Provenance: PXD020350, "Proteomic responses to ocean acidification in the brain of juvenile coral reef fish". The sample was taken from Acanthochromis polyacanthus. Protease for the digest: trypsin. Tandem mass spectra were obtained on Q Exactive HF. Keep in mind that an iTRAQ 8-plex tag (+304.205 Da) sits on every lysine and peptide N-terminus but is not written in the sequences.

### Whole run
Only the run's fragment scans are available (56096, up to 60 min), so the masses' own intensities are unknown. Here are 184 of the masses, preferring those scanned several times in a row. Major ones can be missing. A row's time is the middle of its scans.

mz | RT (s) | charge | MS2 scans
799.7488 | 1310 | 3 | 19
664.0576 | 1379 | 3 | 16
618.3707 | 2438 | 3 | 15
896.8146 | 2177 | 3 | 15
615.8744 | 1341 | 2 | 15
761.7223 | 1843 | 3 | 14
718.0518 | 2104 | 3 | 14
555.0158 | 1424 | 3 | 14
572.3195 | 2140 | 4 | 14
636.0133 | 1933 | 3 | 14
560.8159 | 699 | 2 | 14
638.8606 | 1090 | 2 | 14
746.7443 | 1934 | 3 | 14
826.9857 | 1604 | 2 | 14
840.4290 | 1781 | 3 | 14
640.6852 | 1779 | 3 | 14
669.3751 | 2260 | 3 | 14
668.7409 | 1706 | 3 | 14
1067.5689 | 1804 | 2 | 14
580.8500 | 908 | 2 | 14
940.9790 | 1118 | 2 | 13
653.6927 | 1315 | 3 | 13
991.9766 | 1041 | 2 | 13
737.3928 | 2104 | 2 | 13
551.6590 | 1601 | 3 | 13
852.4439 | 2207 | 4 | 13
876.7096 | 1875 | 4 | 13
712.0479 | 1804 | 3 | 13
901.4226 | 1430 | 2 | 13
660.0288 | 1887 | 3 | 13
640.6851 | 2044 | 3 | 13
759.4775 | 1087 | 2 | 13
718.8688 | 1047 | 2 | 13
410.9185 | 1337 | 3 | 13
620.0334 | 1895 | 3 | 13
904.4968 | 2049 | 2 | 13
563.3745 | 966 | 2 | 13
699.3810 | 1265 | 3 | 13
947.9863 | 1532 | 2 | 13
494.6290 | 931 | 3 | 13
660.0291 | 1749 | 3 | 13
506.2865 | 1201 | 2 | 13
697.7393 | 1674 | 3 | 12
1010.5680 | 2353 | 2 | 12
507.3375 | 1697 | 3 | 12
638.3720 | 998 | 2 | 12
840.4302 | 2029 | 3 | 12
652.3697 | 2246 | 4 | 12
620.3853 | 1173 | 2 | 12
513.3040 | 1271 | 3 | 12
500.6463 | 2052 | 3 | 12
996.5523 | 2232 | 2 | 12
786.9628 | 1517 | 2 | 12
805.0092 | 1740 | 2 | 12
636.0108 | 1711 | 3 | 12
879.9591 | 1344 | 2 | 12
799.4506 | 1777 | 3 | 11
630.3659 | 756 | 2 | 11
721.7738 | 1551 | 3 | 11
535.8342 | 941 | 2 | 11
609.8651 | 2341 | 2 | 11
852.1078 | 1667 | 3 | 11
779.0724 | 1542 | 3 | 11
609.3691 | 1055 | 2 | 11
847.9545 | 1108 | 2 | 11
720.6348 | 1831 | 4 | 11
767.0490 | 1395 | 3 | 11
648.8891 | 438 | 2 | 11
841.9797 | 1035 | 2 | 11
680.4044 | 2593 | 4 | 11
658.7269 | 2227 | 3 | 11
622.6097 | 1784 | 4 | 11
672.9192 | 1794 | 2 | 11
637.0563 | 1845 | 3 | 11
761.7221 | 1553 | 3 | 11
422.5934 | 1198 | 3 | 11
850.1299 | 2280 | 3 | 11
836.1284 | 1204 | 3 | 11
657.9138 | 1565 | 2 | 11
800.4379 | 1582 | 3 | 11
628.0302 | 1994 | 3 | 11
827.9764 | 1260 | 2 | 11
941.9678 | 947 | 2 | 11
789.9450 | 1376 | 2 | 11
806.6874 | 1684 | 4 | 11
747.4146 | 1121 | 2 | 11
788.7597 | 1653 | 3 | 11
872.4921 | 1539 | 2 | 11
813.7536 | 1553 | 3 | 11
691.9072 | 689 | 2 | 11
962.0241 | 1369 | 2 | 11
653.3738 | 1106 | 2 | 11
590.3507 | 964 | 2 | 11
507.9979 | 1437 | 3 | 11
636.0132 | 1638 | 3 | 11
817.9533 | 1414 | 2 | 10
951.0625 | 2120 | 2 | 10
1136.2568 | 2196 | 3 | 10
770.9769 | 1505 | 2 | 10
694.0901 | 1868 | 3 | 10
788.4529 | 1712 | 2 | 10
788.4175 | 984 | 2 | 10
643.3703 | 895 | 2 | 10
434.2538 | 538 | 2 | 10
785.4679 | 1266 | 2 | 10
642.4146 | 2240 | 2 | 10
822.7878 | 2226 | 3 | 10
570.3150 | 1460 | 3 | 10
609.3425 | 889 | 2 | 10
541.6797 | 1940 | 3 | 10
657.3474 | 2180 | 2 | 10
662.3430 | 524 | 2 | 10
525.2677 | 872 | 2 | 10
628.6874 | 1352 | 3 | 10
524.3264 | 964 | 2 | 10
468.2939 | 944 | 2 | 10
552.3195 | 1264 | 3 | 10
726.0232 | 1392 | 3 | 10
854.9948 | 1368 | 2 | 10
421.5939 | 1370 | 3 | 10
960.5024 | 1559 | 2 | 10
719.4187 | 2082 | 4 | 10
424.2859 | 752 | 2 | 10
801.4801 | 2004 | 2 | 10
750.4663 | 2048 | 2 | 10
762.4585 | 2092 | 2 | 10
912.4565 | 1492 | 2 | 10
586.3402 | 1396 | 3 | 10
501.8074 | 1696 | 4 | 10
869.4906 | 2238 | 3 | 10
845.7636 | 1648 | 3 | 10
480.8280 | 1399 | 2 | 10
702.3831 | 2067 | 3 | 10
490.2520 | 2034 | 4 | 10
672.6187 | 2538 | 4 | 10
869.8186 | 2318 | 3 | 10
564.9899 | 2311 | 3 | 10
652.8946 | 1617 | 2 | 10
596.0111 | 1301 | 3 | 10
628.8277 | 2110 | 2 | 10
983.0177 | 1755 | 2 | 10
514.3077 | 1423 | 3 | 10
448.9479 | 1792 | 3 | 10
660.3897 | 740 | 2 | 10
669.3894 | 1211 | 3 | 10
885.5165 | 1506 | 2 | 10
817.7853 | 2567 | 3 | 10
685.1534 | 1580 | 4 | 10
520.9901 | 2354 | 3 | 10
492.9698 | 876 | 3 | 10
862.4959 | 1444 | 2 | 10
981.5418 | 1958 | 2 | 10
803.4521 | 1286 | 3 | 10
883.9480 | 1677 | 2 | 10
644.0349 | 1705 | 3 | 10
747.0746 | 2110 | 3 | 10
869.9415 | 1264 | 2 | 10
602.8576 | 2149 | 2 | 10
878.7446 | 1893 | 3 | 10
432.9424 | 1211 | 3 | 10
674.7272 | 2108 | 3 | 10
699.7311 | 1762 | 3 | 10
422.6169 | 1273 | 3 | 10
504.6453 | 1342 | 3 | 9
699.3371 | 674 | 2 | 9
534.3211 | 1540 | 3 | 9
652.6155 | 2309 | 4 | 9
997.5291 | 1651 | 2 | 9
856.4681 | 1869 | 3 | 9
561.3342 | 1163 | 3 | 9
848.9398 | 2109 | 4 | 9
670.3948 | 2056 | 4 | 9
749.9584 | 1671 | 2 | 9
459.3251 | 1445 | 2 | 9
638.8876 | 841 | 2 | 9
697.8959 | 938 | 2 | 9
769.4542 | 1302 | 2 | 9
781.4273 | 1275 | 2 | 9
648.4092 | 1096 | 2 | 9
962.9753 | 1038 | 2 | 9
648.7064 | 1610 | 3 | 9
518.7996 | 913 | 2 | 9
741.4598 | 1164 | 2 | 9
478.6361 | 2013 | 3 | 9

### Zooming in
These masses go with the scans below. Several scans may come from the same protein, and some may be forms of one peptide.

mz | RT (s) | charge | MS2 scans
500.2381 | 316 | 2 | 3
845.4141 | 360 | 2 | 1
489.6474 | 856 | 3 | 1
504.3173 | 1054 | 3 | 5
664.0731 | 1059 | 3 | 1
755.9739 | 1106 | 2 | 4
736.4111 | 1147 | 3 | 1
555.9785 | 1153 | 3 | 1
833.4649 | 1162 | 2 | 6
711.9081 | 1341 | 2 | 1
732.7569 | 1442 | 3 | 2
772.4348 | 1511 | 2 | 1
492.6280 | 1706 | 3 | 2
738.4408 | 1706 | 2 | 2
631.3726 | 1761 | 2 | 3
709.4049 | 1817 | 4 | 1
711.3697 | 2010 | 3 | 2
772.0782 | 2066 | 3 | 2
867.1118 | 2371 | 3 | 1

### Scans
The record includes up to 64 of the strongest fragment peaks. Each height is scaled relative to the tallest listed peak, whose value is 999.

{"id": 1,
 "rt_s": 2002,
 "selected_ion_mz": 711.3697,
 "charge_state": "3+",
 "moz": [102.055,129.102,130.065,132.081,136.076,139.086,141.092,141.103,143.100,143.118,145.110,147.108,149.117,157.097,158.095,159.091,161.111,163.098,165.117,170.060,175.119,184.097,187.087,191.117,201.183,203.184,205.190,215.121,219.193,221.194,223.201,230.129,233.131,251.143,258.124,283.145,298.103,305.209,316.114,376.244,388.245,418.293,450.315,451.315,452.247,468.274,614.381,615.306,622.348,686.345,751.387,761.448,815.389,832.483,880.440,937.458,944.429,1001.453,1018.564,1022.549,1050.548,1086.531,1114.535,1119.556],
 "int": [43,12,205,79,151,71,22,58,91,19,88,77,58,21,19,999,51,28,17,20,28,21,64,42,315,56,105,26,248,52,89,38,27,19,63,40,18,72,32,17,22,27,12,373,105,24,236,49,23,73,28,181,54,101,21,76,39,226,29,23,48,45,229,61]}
Fragment assignments:
mz,ion
451.315,y1 +K
614.381,y2 +Y
761.448,y3 +F
832.483,y4 +A
1018.564,y5 +W
452.247,b1 +M[Oxidation]
615.306,b2 +Y
686.345,b3 +A
815.389,b4 +E
944.429,b5 +E
1001.453,b6 +G
1114.535,b7 +L
622.348,b3-CH4SO
751.387,b4-CH4SO
937.458,b6-CH4SO
230.129,internal-WA-CO
258.124,internal-WA
298.103,internal-EEG-H2O
316.114,internal-EEG
102.055,immonium E
136.076,immonium Y
159.091,immonium W
305.209,whole tag
Top hit: M[Oxidation]YAEEGLWAFYK
Chance of being right: 99%
Not ruled out: none in contention

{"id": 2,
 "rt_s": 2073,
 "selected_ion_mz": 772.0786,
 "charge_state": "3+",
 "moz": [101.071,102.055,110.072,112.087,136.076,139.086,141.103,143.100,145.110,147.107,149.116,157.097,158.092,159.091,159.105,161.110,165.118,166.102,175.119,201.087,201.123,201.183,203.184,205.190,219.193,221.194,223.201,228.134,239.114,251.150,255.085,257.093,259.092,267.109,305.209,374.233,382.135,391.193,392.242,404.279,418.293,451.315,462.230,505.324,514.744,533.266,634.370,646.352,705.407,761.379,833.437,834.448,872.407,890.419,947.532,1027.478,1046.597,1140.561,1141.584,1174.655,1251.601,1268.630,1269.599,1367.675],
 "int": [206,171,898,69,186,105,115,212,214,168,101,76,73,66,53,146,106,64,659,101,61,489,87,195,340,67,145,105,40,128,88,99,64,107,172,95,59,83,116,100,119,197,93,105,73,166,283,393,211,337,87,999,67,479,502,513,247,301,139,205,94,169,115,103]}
Fragment assignments: -
Top hit: no confident match

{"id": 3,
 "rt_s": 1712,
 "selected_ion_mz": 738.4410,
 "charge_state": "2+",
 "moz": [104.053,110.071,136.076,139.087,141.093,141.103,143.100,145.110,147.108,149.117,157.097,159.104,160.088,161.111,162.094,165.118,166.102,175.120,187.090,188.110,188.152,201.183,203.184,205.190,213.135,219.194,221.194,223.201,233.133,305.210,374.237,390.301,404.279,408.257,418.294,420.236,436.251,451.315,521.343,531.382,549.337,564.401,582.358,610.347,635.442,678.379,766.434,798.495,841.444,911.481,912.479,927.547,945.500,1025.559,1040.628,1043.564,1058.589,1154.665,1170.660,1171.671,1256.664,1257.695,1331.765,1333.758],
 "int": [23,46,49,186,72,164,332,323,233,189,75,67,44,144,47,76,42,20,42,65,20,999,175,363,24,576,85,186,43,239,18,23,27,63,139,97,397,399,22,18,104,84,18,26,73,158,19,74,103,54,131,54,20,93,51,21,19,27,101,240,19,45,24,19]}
Fragment assignments:
mz,ion
451.315,y1 +K
564.401,y2 +L
635.442,y3 +A
798.495,y4 +Y
927.547,y5 +E
1040.628,y6 +L
436.251,b1 +M
549.337,b2 +L
678.379,b3 +E
841.444,b4 +Y
912.479,b5 +A
1025.559,b6 +L
408.257,a1
521.343,a2
104.053,immonium M
136.076,immonium Y
305.210,whole tag
Top hit: MLEYALK
Chance of being right: 99%
Not ruled out: none in contention

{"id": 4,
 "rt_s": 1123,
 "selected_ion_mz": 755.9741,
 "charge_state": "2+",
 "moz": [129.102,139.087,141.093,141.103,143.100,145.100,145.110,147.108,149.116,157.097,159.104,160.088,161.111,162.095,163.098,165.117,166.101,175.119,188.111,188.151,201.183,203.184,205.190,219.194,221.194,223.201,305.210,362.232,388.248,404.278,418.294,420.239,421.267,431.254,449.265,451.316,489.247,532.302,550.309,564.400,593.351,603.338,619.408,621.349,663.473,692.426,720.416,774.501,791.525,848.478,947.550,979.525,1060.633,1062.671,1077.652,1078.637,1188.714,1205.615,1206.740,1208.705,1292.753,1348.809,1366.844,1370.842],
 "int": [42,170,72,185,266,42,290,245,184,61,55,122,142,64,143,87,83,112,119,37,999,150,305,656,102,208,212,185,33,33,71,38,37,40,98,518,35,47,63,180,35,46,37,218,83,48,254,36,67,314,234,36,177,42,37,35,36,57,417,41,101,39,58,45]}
Fragment assignments:
mz,ion
451.316,y1 +K
564.400,y2 +L
663.473,y3 +V
791.525,y4 +Q
1062.671,y7 +TAV
362.232,b1 +G
449.265,b2 +S
550.309,b3 +T
621.349,b4 +A
720.416,b5 +V
848.478,b6 +Q
947.550,b7 +V
1060.633,b8 +L
774.501,y4-NH3
431.254,b2-H2O
532.302,b3-H2O
603.338,b4-H2O
421.267,a2
593.351,a4
692.426,a5
305.210,whole tag
Top hit: GSTAVQVLK
Chance of being right: 99%
Not ruled out: none in contention

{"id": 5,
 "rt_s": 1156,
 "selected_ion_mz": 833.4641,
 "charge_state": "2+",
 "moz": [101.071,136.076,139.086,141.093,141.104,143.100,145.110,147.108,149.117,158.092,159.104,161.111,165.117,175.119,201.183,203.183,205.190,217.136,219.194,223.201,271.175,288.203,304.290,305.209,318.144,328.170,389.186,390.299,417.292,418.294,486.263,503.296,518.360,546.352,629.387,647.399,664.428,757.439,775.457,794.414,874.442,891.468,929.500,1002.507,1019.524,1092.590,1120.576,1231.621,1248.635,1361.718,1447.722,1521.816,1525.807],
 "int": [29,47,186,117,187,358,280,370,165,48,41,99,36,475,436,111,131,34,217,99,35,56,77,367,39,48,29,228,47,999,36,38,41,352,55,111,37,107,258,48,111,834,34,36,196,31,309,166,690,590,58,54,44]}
Fragment assignments:
mz,ion
175.119,y1 +R
288.203,y2 +L
503.296,y4 +NT
794.414,y7 +GYA
891.468,y8 +P
1019.524,y9 +Q
1120.576,y10 +T
1248.635,y11 +Q
418.294,b1 +I
546.352,b2 +Q
647.399,b3 +T
775.457,b4 +Q
1092.590,b7 +PGY
158.092,y1-NH3
271.175,y2-NH3
486.263,y4-NH3
874.442,y8-NH3
1002.507,y9-NH3
1231.621,y11-NH3
629.387,b3-H2O
757.439,b4-H2O
1361.718,b10-NH3
390.299,a1
518.360,a2
318.144,internal-PGY
101.071,immonium Q
136.076,immonium Y
305.209,whole tag
Top hit: IQTQPGYANTLR
Chance of being right: 99%
Not ruled out: none in contention

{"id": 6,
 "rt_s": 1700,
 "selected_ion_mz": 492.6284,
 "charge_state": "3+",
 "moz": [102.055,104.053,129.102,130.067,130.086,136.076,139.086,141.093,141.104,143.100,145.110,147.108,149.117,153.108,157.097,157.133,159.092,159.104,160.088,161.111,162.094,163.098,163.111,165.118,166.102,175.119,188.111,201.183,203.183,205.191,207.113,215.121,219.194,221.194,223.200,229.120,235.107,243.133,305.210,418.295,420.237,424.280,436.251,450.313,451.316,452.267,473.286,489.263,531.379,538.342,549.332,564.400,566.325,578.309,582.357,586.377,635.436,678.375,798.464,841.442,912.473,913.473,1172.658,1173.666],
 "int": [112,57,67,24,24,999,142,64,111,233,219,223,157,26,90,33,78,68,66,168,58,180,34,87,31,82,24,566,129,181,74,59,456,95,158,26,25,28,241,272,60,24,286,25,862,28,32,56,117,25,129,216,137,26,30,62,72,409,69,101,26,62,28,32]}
Same neutral mass as scan 3, in a different charge state and at about the same time. Recurring here: that scan's b1, b2, b3, b4, b5, y1, y2 and y3.
Fragment assignments:
mz,ion
451.316,y1 +K
564.400,y2 +L
635.436,y3 +A
436.251,b1 +M
549.332,b2 +L
678.375,b3 +E
841.442,b4 +Y
912.473,b5 +A
102.055,immonium E
104.053,immonium M
136.076,immonium Y
305.210,whole tag
Top hit: MLEYALK
Chance of being right: 99%
Not ruled out: none in contention

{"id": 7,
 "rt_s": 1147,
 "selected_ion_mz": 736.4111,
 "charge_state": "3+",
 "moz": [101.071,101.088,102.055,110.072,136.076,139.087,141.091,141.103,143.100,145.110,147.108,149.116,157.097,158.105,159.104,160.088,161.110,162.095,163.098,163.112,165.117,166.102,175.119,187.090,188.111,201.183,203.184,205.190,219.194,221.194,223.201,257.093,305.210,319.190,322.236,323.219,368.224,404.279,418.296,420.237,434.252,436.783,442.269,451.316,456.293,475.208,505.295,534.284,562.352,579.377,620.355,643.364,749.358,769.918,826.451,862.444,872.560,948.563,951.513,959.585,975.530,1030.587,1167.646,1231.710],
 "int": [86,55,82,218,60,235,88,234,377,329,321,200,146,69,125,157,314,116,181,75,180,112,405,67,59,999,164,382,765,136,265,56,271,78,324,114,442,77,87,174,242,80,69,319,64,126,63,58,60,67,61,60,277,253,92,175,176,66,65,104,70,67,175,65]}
Fragment assignments:
mz,ion
175.119,y1 +R
872.560,y5
436.783,y5++
959.585,y6 +S
1231.710,y9 +GSQ
434.252,b1 +E
505.295,b2 +A
749.358,b4 +ED
862.444,b5 +I
975.530,b6 +L
101.071,immonium Q
102.055,immonium E
305.210,whole tag
Top hit: EAEDILGSQSPPAKR with an M+1 precursor
Chance of being right: 85%
Not ruled out: none in contention

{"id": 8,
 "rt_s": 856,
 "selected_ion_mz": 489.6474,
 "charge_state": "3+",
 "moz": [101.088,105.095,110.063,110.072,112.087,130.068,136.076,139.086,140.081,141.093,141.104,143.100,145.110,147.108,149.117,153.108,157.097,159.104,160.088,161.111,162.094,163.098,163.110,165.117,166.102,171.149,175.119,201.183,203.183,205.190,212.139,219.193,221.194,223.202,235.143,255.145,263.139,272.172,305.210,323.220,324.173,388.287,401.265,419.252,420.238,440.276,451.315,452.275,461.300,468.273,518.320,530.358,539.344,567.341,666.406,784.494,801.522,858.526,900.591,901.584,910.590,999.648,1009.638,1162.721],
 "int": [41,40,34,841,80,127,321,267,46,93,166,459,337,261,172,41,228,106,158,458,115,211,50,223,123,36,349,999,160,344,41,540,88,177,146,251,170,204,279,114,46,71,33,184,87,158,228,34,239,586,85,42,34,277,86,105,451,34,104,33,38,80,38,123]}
Fragment assignments:
mz,ion
175.119,y1 +R
272.172,y2 +P
801.522,y4 +PK
401.265,y4++
900.591,y5 +V
999.648,y6 +V
468.273,b1 +Y
567.341,b2 +V
666.406,b3 +V
255.145,y2-NH3
784.494,y4-NH3
440.276,a1
539.344,a2
112.087,immonium R-NH3
136.076,immonium Y
305.210,whole tag
Top hit: YVVPKPR
Chance of being right: 99%
Not ruled out: none in contention

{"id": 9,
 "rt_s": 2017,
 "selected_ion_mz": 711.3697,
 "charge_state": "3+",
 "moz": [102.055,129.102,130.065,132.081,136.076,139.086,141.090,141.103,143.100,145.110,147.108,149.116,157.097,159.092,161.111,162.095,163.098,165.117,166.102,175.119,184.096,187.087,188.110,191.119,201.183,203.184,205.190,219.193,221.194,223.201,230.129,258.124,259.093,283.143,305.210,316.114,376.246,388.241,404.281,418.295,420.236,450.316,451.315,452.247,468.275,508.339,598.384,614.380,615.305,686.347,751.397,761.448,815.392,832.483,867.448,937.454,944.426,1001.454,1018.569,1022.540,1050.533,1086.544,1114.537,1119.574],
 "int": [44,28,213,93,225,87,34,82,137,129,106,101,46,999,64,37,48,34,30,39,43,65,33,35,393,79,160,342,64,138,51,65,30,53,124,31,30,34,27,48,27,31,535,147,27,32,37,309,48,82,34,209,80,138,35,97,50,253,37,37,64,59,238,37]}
The same precursor as scan 1 and at about the same time. The peaks in common include scan 1's b5, b6, b7, y1, y2, y3, y4 and y5.
Fragment assignments:
mz,ion
451.315,y1 +K
614.380,y2 +Y
761.448,y3 +F
832.483,y4 +A
1018.569,y5 +W
452.247,b1 +M[Oxidation]
615.305,b2 +Y
686.347,b3 +A
815.392,b4 +E
944.426,b5 +E
1001.454,b6 +G
1114.537,b7 +L
937.454,b6-CH4SO
1050.533,b7-CH4SO
1086.544,a7
230.129,internal-WA-CO
258.124,internal-WA
259.093,internal-EE
316.114,internal-EEG
102.055,immonium E
136.076,immonium Y
159.092,immonium W
305.210,whole tag
Top hit: M[Oxidation]YAEEGLWAFYK
Chance of being right: 99%
Not ruled out: none in contention

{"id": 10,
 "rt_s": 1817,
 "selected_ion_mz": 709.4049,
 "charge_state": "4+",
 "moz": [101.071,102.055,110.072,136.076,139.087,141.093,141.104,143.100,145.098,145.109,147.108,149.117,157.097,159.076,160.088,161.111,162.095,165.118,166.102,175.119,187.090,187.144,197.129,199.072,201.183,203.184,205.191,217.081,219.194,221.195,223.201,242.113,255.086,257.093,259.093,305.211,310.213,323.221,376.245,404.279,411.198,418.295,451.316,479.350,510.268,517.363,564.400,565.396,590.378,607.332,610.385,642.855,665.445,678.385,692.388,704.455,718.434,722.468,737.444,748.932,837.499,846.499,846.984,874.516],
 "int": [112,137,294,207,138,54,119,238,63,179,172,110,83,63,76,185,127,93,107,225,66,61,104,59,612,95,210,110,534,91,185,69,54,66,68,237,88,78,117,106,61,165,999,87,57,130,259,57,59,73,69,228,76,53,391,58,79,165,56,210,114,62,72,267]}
Fragment assignments:
mz,ion
451.316,y1 +K
564.400,y2 +L
665.445,y3 +T
722.468,y4 +G
837.499,y5 +D
376.245,b1 +A
590.378,b3 +LT
737.444,b4 +F
874.516,b5 +H
607.332,b8++ +PNQ
642.855,b9++ +A
692.388,b10++ +V
748.932,b11++ +L
704.455,y4-H2O
846.984,b13-H2O++
411.198,internal-PNQA
510.268,internal-PNQAV
101.071,immonium Q
102.055,immonium E
110.072,immonium H
305.211,whole tag
Top hit: ALTFHPNQAVLLTASEDGTLK
Chance of being right: 99%
Not ruled out: none in contention

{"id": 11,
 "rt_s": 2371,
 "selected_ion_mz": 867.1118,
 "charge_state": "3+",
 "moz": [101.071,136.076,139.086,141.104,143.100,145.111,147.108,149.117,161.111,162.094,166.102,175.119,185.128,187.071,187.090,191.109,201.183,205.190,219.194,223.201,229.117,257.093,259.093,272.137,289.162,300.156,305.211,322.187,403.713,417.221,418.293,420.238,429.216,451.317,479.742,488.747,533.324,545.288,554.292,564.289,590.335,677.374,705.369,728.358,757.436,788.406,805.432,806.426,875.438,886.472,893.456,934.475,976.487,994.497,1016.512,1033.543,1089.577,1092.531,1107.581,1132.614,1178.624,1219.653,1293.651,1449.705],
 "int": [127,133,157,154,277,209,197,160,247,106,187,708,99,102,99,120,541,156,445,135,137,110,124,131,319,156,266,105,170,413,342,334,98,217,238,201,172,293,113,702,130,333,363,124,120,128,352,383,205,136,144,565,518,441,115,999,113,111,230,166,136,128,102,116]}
Fragment assignments:
mz,ion
175.119,y1 +R
289.162,y2 +N
417.221,y3 +Q
564.289,y4 +F
677.374,y5 +L
805.432,y6 +Q
934.475,y7 +E
1033.543,y8 +V
1132.614,y9 +V
1219.653,y10 +S
420.238,b1 +D
533.324,b2 +L
705.369,b4 +GD
806.426,b5 +T
893.456,b6 +S
994.497,b7 +T
1107.581,b8 +L
1178.624,b9 +A
1293.651,b10 +D
272.137,y2-NH3
1016.512,y8-NH3
788.406,b5-H2O
875.438,b6-H2O
976.487,b7-H2O
1089.577,b8-H2O
1449.705,b12-H2O
185.128,internal-LA
187.071,internal-AD
229.117,internal-VE
300.156,internal-LAD
101.071,immonium Q
305.211,whole tag
Top hit: DLGDTSTLADSSVVEQLFQNR
Chance of being right: 99%
Not ruled out: none in contention

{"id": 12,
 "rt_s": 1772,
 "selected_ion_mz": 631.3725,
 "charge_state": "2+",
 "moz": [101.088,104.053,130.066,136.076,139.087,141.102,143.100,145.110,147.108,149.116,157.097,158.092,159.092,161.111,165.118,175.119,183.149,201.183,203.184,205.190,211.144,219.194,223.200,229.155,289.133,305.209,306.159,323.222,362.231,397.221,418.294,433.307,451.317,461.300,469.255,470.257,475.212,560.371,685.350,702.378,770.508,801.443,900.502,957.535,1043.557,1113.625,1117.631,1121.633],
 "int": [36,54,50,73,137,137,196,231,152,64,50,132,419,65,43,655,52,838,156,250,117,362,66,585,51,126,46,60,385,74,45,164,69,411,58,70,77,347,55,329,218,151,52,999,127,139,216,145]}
Fragment assignments:
mz,ion
175.119,y1 +R
306.159,y2 +M
702.378,y5 +PLW
801.443,y6 +V
362.231,b1 +G
461.300,b2 +V
560.371,b3 +V
770.508,b5 +PL
158.092,y1-NH3
289.133,y2-NH3
475.212,y3-NH3
685.350,y5-NH3
433.307,a2
397.221,internal-PLW
104.053,immonium M
159.092,immonium W
Top hit: GVVPLWMR
Chance of being right: 99%
Not ruled out: none in contention

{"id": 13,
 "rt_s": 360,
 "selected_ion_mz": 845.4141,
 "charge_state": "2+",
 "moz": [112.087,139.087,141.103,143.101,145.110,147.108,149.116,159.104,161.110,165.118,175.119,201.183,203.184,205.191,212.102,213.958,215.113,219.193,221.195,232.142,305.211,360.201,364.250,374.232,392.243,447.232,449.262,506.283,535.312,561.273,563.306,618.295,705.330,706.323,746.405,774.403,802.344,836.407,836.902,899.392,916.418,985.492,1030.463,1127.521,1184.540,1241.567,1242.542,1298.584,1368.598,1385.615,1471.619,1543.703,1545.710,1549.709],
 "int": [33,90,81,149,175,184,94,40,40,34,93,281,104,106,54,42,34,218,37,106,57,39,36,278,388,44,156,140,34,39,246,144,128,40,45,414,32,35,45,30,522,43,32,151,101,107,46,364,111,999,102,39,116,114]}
Fragment assignments:
mz,ion
175.119,y1 +R
232.142,y2 +G
360.201,y4 +GA
447.232,y5 +S
561.273,y7 +GG
618.295,y8 +G
705.330,y9 +S
916.418,y11 +PN
1030.463,y12 +N
1127.521,y13 +P
1184.540,y14 +G
1241.567,y15 +G
1298.584,y16 +G
392.243,b1 +S
449.262,b2 +G
506.283,b3 +G
563.306,b4 +G
774.403,b6 +PN
985.492,b8 +PN
215.113,y2-NH3
802.344,y10-NH3
899.392,y11-NH3
364.250,a1
535.312,a4
746.405,a6
836.407,precursor-H2O++
836.902,precursor-NH3++
212.102,internal-PN
112.087,immonium R-NH3
305.211,whole tag
Top hit: SGGGPNPNSGGGSGAGR
Chance of being right: 99%
Not ruled out: none in contention

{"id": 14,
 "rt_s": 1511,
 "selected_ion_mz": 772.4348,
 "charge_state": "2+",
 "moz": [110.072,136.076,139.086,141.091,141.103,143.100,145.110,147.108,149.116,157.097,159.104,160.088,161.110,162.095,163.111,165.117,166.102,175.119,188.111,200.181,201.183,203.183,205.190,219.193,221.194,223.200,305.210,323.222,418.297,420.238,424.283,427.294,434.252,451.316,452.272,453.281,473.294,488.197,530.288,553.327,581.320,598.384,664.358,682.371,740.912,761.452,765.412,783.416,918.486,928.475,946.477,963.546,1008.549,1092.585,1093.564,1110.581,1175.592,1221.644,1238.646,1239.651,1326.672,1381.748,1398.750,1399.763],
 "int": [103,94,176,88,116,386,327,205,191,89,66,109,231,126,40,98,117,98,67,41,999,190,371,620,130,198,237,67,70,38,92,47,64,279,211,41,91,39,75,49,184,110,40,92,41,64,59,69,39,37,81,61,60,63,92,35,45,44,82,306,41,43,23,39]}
Fragment assignments:
mz,ion
451.316,y1 +K
598.384,y2 +F
761.452,y3 +Y
963.546,y5 +TT
1092.585,y6 +E
581.320,b2 +FE
682.371,b3 +T
783.416,b4 +T
946.477,b5 +Y
1093.564,b6 +F
664.358,b3-H2O
765.412,b4-H2O
928.475,b5-H2O
424.283,a1
553.327,a2
918.486,a5
136.076,immonium Y
305.210,whole tag
Top hit: FETTYFK
Chance of being right: 99%
Not ruled out: none in contention

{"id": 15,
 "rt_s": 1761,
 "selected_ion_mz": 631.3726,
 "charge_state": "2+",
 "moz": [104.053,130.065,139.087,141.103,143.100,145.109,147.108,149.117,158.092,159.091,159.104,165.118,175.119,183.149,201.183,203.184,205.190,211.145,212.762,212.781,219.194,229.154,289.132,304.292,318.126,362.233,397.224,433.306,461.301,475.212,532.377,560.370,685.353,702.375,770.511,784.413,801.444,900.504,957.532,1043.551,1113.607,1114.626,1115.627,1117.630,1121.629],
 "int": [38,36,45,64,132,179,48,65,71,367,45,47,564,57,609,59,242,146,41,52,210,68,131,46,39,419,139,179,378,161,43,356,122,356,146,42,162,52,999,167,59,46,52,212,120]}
The same precursor as scan 12 and at about the same time. Recurring here: that scan's b1, b2, b3, b5, y1, y5 and y6.
Fragment assignments:
mz,ion
175.119,y1 +R
702.375,y5
801.444,y6 +V
900.504,y7 +V
362.233,b1 +G
461.301,b2 +V
560.370,b3 +V
770.511,b5 +PL
158.092,y1-NH3
289.132,y2-NH3
475.212,y3-NH3
685.353,y5-NH3
784.413,y6-NH3
433.306,a2
532.377,a3
183.149,internal-PL-CO
211.145,internal-PL
318.126,internal-WM
397.224,internal-PLW
104.053,immonium M
159.091,immonium W
Top hit: GVVPLWMR
Chance of being right: 99%
Not ruled out: none in contention

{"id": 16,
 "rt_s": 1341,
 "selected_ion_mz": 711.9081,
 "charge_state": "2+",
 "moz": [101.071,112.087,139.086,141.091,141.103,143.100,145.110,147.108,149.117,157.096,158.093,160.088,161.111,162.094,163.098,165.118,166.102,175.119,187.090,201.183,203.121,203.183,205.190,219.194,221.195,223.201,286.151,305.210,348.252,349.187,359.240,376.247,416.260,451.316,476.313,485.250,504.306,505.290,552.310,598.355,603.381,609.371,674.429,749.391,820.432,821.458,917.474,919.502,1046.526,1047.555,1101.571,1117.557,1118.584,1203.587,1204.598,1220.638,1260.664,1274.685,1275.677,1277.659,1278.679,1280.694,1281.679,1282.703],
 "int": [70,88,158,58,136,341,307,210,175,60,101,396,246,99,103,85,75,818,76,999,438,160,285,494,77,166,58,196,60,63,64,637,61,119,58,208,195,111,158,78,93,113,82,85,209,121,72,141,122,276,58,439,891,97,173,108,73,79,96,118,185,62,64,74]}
Fragment assignments:
mz,ion
175.119,y1 +R
749.391,y6
820.432,y7 +A
919.502,y8 +V
1047.555,y9 +Q
376.247,b1 +A
504.306,b2 +Q
603.381,b3 +V
158.093,y1-NH3
286.151,y2-H2O
348.252,a1
476.313,a2
101.071,immonium Q
112.087,immonium R-NH3
305.210,whole tag
Top hit: AQVAFLQGER
Chance of being right: 90%
Not ruled out: none in contention

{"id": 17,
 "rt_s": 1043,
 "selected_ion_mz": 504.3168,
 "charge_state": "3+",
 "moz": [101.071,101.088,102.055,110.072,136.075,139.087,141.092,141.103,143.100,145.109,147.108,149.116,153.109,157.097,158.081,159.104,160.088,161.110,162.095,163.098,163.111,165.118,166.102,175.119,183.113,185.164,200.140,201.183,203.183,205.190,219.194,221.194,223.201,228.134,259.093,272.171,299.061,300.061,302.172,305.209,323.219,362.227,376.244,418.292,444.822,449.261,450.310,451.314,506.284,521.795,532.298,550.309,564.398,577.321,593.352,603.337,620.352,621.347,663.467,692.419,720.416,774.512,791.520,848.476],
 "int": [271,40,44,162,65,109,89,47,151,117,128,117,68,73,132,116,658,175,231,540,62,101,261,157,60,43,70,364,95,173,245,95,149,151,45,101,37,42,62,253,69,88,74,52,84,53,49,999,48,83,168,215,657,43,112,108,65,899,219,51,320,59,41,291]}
Same neutral mass as scan 4, at another charge. Recurring here: scan 4's b3, b4, b5, b6, y1, y2, y3 and y4.
Fragment assignments:
mz,ion
451.314,y1 +K
564.398,y2 +L
663.467,y3 +V
791.520,y4 +Q
362.227,b1 +G
449.261,b2 +S
550.309,b3 +T
621.347,b4 +A
720.416,b5 +V
848.476,b6 +Q
532.298,b3-H2O
603.337,b4-H2O
593.352,a4
692.419,a5
101.071,immonium Q
305.209,whole tag
Top hit: GSTAVQVLK
Chance of being right: 99%
Not ruled out: none in contention

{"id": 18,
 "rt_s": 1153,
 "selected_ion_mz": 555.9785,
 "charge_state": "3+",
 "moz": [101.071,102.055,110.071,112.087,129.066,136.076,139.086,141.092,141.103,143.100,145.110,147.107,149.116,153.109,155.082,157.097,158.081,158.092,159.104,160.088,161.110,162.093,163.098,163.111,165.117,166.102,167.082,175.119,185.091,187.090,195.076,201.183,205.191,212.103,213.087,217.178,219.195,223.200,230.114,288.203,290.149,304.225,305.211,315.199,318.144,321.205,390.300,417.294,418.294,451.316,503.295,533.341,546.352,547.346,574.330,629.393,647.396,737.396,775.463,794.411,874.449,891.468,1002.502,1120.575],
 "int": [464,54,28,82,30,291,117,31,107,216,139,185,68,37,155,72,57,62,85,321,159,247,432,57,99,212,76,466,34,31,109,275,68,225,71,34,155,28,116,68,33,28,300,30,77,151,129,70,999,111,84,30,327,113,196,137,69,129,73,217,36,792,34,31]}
The same neutral mass as scan 5, at another charge and at about the same time. Recurring here: that scan's b3, b4, y1, y2, y4, y7, y8 and y10.
Fragment assignments:
mz,ion
175.119,y1 +R
288.203,y2 +L
503.295,y4 +NT
574.330,y5 +A
737.396,y6 +Y
794.411,y7 +G
891.468,y8 +P
1120.575,y10 +TQ
418.294,b1 +I
546.352,b2 +Q
647.396,b3 +T
775.463,b4 +Q
158.092,y1-NH3
874.449,y8-NH3
1002.502,y9-NH3
629.393,b3-H2O
390.300,a1
155.082,internal-PG
212.103,internal-QT-H2O
230.114,internal-QT
318.144,internal-PGY
101.071,immonium Q
112.087,immonium R-NH3
136.076,immonium Y
305.211,whole tag
Top hit: IQTQPGYANTLR
Chance of being right: 99%
Not ruled out: none in contention

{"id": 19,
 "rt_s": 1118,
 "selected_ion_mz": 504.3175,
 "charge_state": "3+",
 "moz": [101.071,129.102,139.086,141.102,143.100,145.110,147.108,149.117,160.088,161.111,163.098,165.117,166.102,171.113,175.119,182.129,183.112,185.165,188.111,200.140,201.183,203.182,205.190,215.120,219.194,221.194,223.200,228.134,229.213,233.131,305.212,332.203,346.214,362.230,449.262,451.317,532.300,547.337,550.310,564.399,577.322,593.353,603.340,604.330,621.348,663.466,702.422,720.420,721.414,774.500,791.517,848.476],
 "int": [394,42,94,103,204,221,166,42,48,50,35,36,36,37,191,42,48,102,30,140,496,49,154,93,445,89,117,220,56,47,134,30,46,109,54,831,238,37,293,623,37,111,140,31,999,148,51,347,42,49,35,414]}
Same precursor as scan 17. The peaks in common include that scan's b3, b4, b5, b6, y1, y2, y3 and y4.
Fragment assignments:
mz,ion
451.317,y1 +K
564.399,y2 +L
663.466,y3 +V
791.517,y4 +Q
362.230,b1 +G
449.262,b2 +S
550.310,b3 +T
621.348,b4 +A
720.420,b5 +V
848.476,b6 +Q
774.500,y4-NH3
532.300,b3-H2O
603.340,b4-H2O
593.353,a4
171.113,internal-AV
200.140,internal-VQ-CO
228.134,internal-VQ
101.071,immonium Q
305.212,whole tag
Top hit: GSTAVQVLK
Chance of being right: 99%
Not ruled out: none in contention

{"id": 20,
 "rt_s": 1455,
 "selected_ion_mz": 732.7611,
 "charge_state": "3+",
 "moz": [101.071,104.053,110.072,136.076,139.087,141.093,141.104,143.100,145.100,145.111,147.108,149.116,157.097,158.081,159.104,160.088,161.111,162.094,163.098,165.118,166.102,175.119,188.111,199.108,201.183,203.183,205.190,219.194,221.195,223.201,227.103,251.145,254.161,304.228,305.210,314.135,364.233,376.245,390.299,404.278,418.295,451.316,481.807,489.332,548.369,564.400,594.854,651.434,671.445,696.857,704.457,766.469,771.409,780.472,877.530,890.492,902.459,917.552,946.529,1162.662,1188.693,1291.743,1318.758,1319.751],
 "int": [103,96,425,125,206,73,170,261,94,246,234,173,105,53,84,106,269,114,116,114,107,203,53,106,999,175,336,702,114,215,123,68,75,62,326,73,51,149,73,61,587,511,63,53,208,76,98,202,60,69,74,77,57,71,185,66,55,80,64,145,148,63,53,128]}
Fragment assignments:
mz,ion
451.316,y1 +K
564.400,y2 +L
651.434,y3 +S
780.472,y4 +E
877.530,y5 +P
418.295,b1 +L
671.445,b3 +PR
481.807,b6++ +PPP
1188.693,b8 +PE
594.854,b8++
1319.751,b9 +M
376.245,b4-NH3++
390.299,a1
1291.743,a9
314.135,internal-PES
104.053,immonium M
305.210,whole tag
Top hit: LPRPPPPEMPESLK
Chance of being right: 99%
Not ruled out: none in contention

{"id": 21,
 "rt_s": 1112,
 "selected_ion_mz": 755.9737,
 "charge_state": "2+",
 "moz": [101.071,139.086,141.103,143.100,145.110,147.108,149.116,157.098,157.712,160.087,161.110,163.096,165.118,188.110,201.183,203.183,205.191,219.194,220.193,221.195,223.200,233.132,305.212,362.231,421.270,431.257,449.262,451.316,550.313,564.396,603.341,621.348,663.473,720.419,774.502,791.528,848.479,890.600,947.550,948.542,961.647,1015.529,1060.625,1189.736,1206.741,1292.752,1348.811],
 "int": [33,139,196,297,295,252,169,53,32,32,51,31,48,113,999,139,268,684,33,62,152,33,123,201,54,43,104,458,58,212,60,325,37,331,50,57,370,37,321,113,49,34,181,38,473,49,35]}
The same precursor as scan 4 and at about the same time. Shared peaks include that scan's b5, b6, b7, b8, y1, y2, y3 and y4.
Fragment assignments:
mz,ion
451.316,y1 +K
564.396,y2 +L
663.473,y3 +V
791.528,y4 +Q
890.600,y5 +V
961.647,y6 +A
362.231,b1 +G
449.262,b2 +S
550.313,b3 +T
621.348,b4 +A
720.419,b5 +V
848.479,b6 +Q
947.550,b7 +V
1060.625,b8 +L
774.502,y4-NH3
431.257,b2-H2O
603.341,b4-H2O
421.270,a2
101.071,immonium Q
305.212,whole tag
Top hit: GSTAVQVLK
Chance of being right: 99%
Not ruled out: none in contention

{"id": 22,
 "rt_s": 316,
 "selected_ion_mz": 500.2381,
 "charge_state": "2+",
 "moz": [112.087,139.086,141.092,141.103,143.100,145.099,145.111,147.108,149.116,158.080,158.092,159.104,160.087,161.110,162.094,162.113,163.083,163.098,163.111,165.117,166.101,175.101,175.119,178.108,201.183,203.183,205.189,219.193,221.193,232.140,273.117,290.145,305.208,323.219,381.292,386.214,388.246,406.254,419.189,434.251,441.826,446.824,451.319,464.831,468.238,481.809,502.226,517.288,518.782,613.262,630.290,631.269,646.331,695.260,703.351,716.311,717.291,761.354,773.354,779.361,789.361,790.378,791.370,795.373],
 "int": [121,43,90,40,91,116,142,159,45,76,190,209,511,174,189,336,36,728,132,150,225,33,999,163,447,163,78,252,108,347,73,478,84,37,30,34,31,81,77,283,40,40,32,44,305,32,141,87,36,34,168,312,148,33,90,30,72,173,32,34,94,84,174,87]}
Fragment assignments: -
Top hit: no reliable match

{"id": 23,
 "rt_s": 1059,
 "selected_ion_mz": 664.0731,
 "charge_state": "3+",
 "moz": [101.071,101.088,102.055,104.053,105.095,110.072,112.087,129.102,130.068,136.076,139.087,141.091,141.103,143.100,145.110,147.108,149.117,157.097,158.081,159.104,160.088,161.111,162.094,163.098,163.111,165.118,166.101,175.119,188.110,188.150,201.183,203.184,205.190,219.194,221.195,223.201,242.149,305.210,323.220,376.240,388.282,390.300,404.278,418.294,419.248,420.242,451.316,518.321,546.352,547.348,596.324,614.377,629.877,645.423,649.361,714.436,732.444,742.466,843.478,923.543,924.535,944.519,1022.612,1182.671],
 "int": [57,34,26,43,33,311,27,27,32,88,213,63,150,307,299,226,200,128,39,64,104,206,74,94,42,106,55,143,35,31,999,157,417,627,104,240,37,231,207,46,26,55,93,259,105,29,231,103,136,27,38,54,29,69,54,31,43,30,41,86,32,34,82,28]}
Fragment assignments:
mz,ion
451.316,y1 +K
614.377,y2 +Y
629.877,y5++ +PDK
418.294,b1 +I
546.352,b2 +Q
645.423,b3 +V
732.444,b4 +S
944.519,b6 +PD
714.436,b4-H2O
390.300,a1
101.071,immonium Q
136.076,immonium Y
305.210,whole tag
Top hit: IQVSPDKYK
Chance of being right: 90%
Not ruled out: none in contention

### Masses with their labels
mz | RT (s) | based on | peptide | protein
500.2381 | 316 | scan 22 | unknown | -
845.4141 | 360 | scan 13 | SGGGPNPNSGGGSGAGR | Striatin, calmodulin binding protein 4 (A0A3Q1EVY5)
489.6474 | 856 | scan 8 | YVVPKPR | Solute carrier family 25 member 3 (A0A3Q1FUZ7)
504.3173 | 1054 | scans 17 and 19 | GSTAVQVLK | Solute carrier family 25 member 3 (A0A3Q1FUZ7)
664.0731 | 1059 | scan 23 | IQVSPDKYK | Solute carrier family 25 member 3 (A0A3Q1FUZ7)
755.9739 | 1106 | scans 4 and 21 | GSTAVQVLK | Solute carrier family 25 member 3 (A0A3Q1FUZ7)
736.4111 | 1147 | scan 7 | EAEDILGSQSPPAKR with an M+1 precursor | Acetyl-coenzyme A synthetase (A0A3Q1FW41)
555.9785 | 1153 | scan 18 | IQTQPGYANTLR | Solute carrier family 25 member 3 (A0A3Q1FUZ7)
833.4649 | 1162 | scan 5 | IQTQPGYANTLR | Solute carrier family 25 member 3 (A0A3Q1FUZ7)
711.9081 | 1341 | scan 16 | AQVAFLQGER | Striatin, calmodulin binding protein 4 (A0A3Q1EVY5)
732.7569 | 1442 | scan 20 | LPRPPPPEMPESLK | Solute carrier family 25 member 3 (A0A3Q1FUZ7)
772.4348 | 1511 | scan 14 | FETTYFK | Acetyl-coenzyme A synthetase (A0A3Q1FW41)
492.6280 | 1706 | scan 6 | MLEYALK | Striatin, calmodulin binding protein 4 (A0A3Q1EVY5)
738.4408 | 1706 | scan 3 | MLEYALK | Striatin, calmodulin binding protein 4 (A0A3Q1EVY5)
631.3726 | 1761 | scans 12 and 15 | GVVPLWMR | Solute carrier family 25 member 3 (A0A3Q1FUZ7)
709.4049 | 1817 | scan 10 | ALTFHPNQAVLLTASEDGTLK | Striatin, calmodulin binding protein 4 (A0A3Q1EVY5)
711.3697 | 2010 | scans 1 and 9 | M[Oxidation]YAEEGLWAFYK | Solute carrier family 25 member 3 (A0A3Q1FUZ7)
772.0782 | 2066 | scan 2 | unknown | -
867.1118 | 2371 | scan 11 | DLGDTSTLADSSVVEQLFQNR | Acetyl-coenzyme A synthetase (A0A3Q1FW41)

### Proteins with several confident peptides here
- Scans 1, 4, 5, 8, 9, 12, 15, 17, 18, 19, 20, 21 and 23: 7 peptides of Solute carrier family 25 member 3 (A0A3Q1FUZ7). These scans cover residues 88-96, 185-196, 202-221, 243-249, 291-299 and 337-350 of its 357 residues.
- Scans 3, 6, 10, 13 and 16: 4 peptides of Striatin, calmodulin binding protein 4 (A0A3Q1EVY5). These scans cover residues 6-22, 105-114, 130-136 and 463-483 of its 772 residues.
- Scans 7, 11 and 14: 3 peptides of Acetyl-coenzyme A synthetase (A0A3Q1FW41). These scans cover residues 170-184, 446-452 and 586-606 of its 611 residues.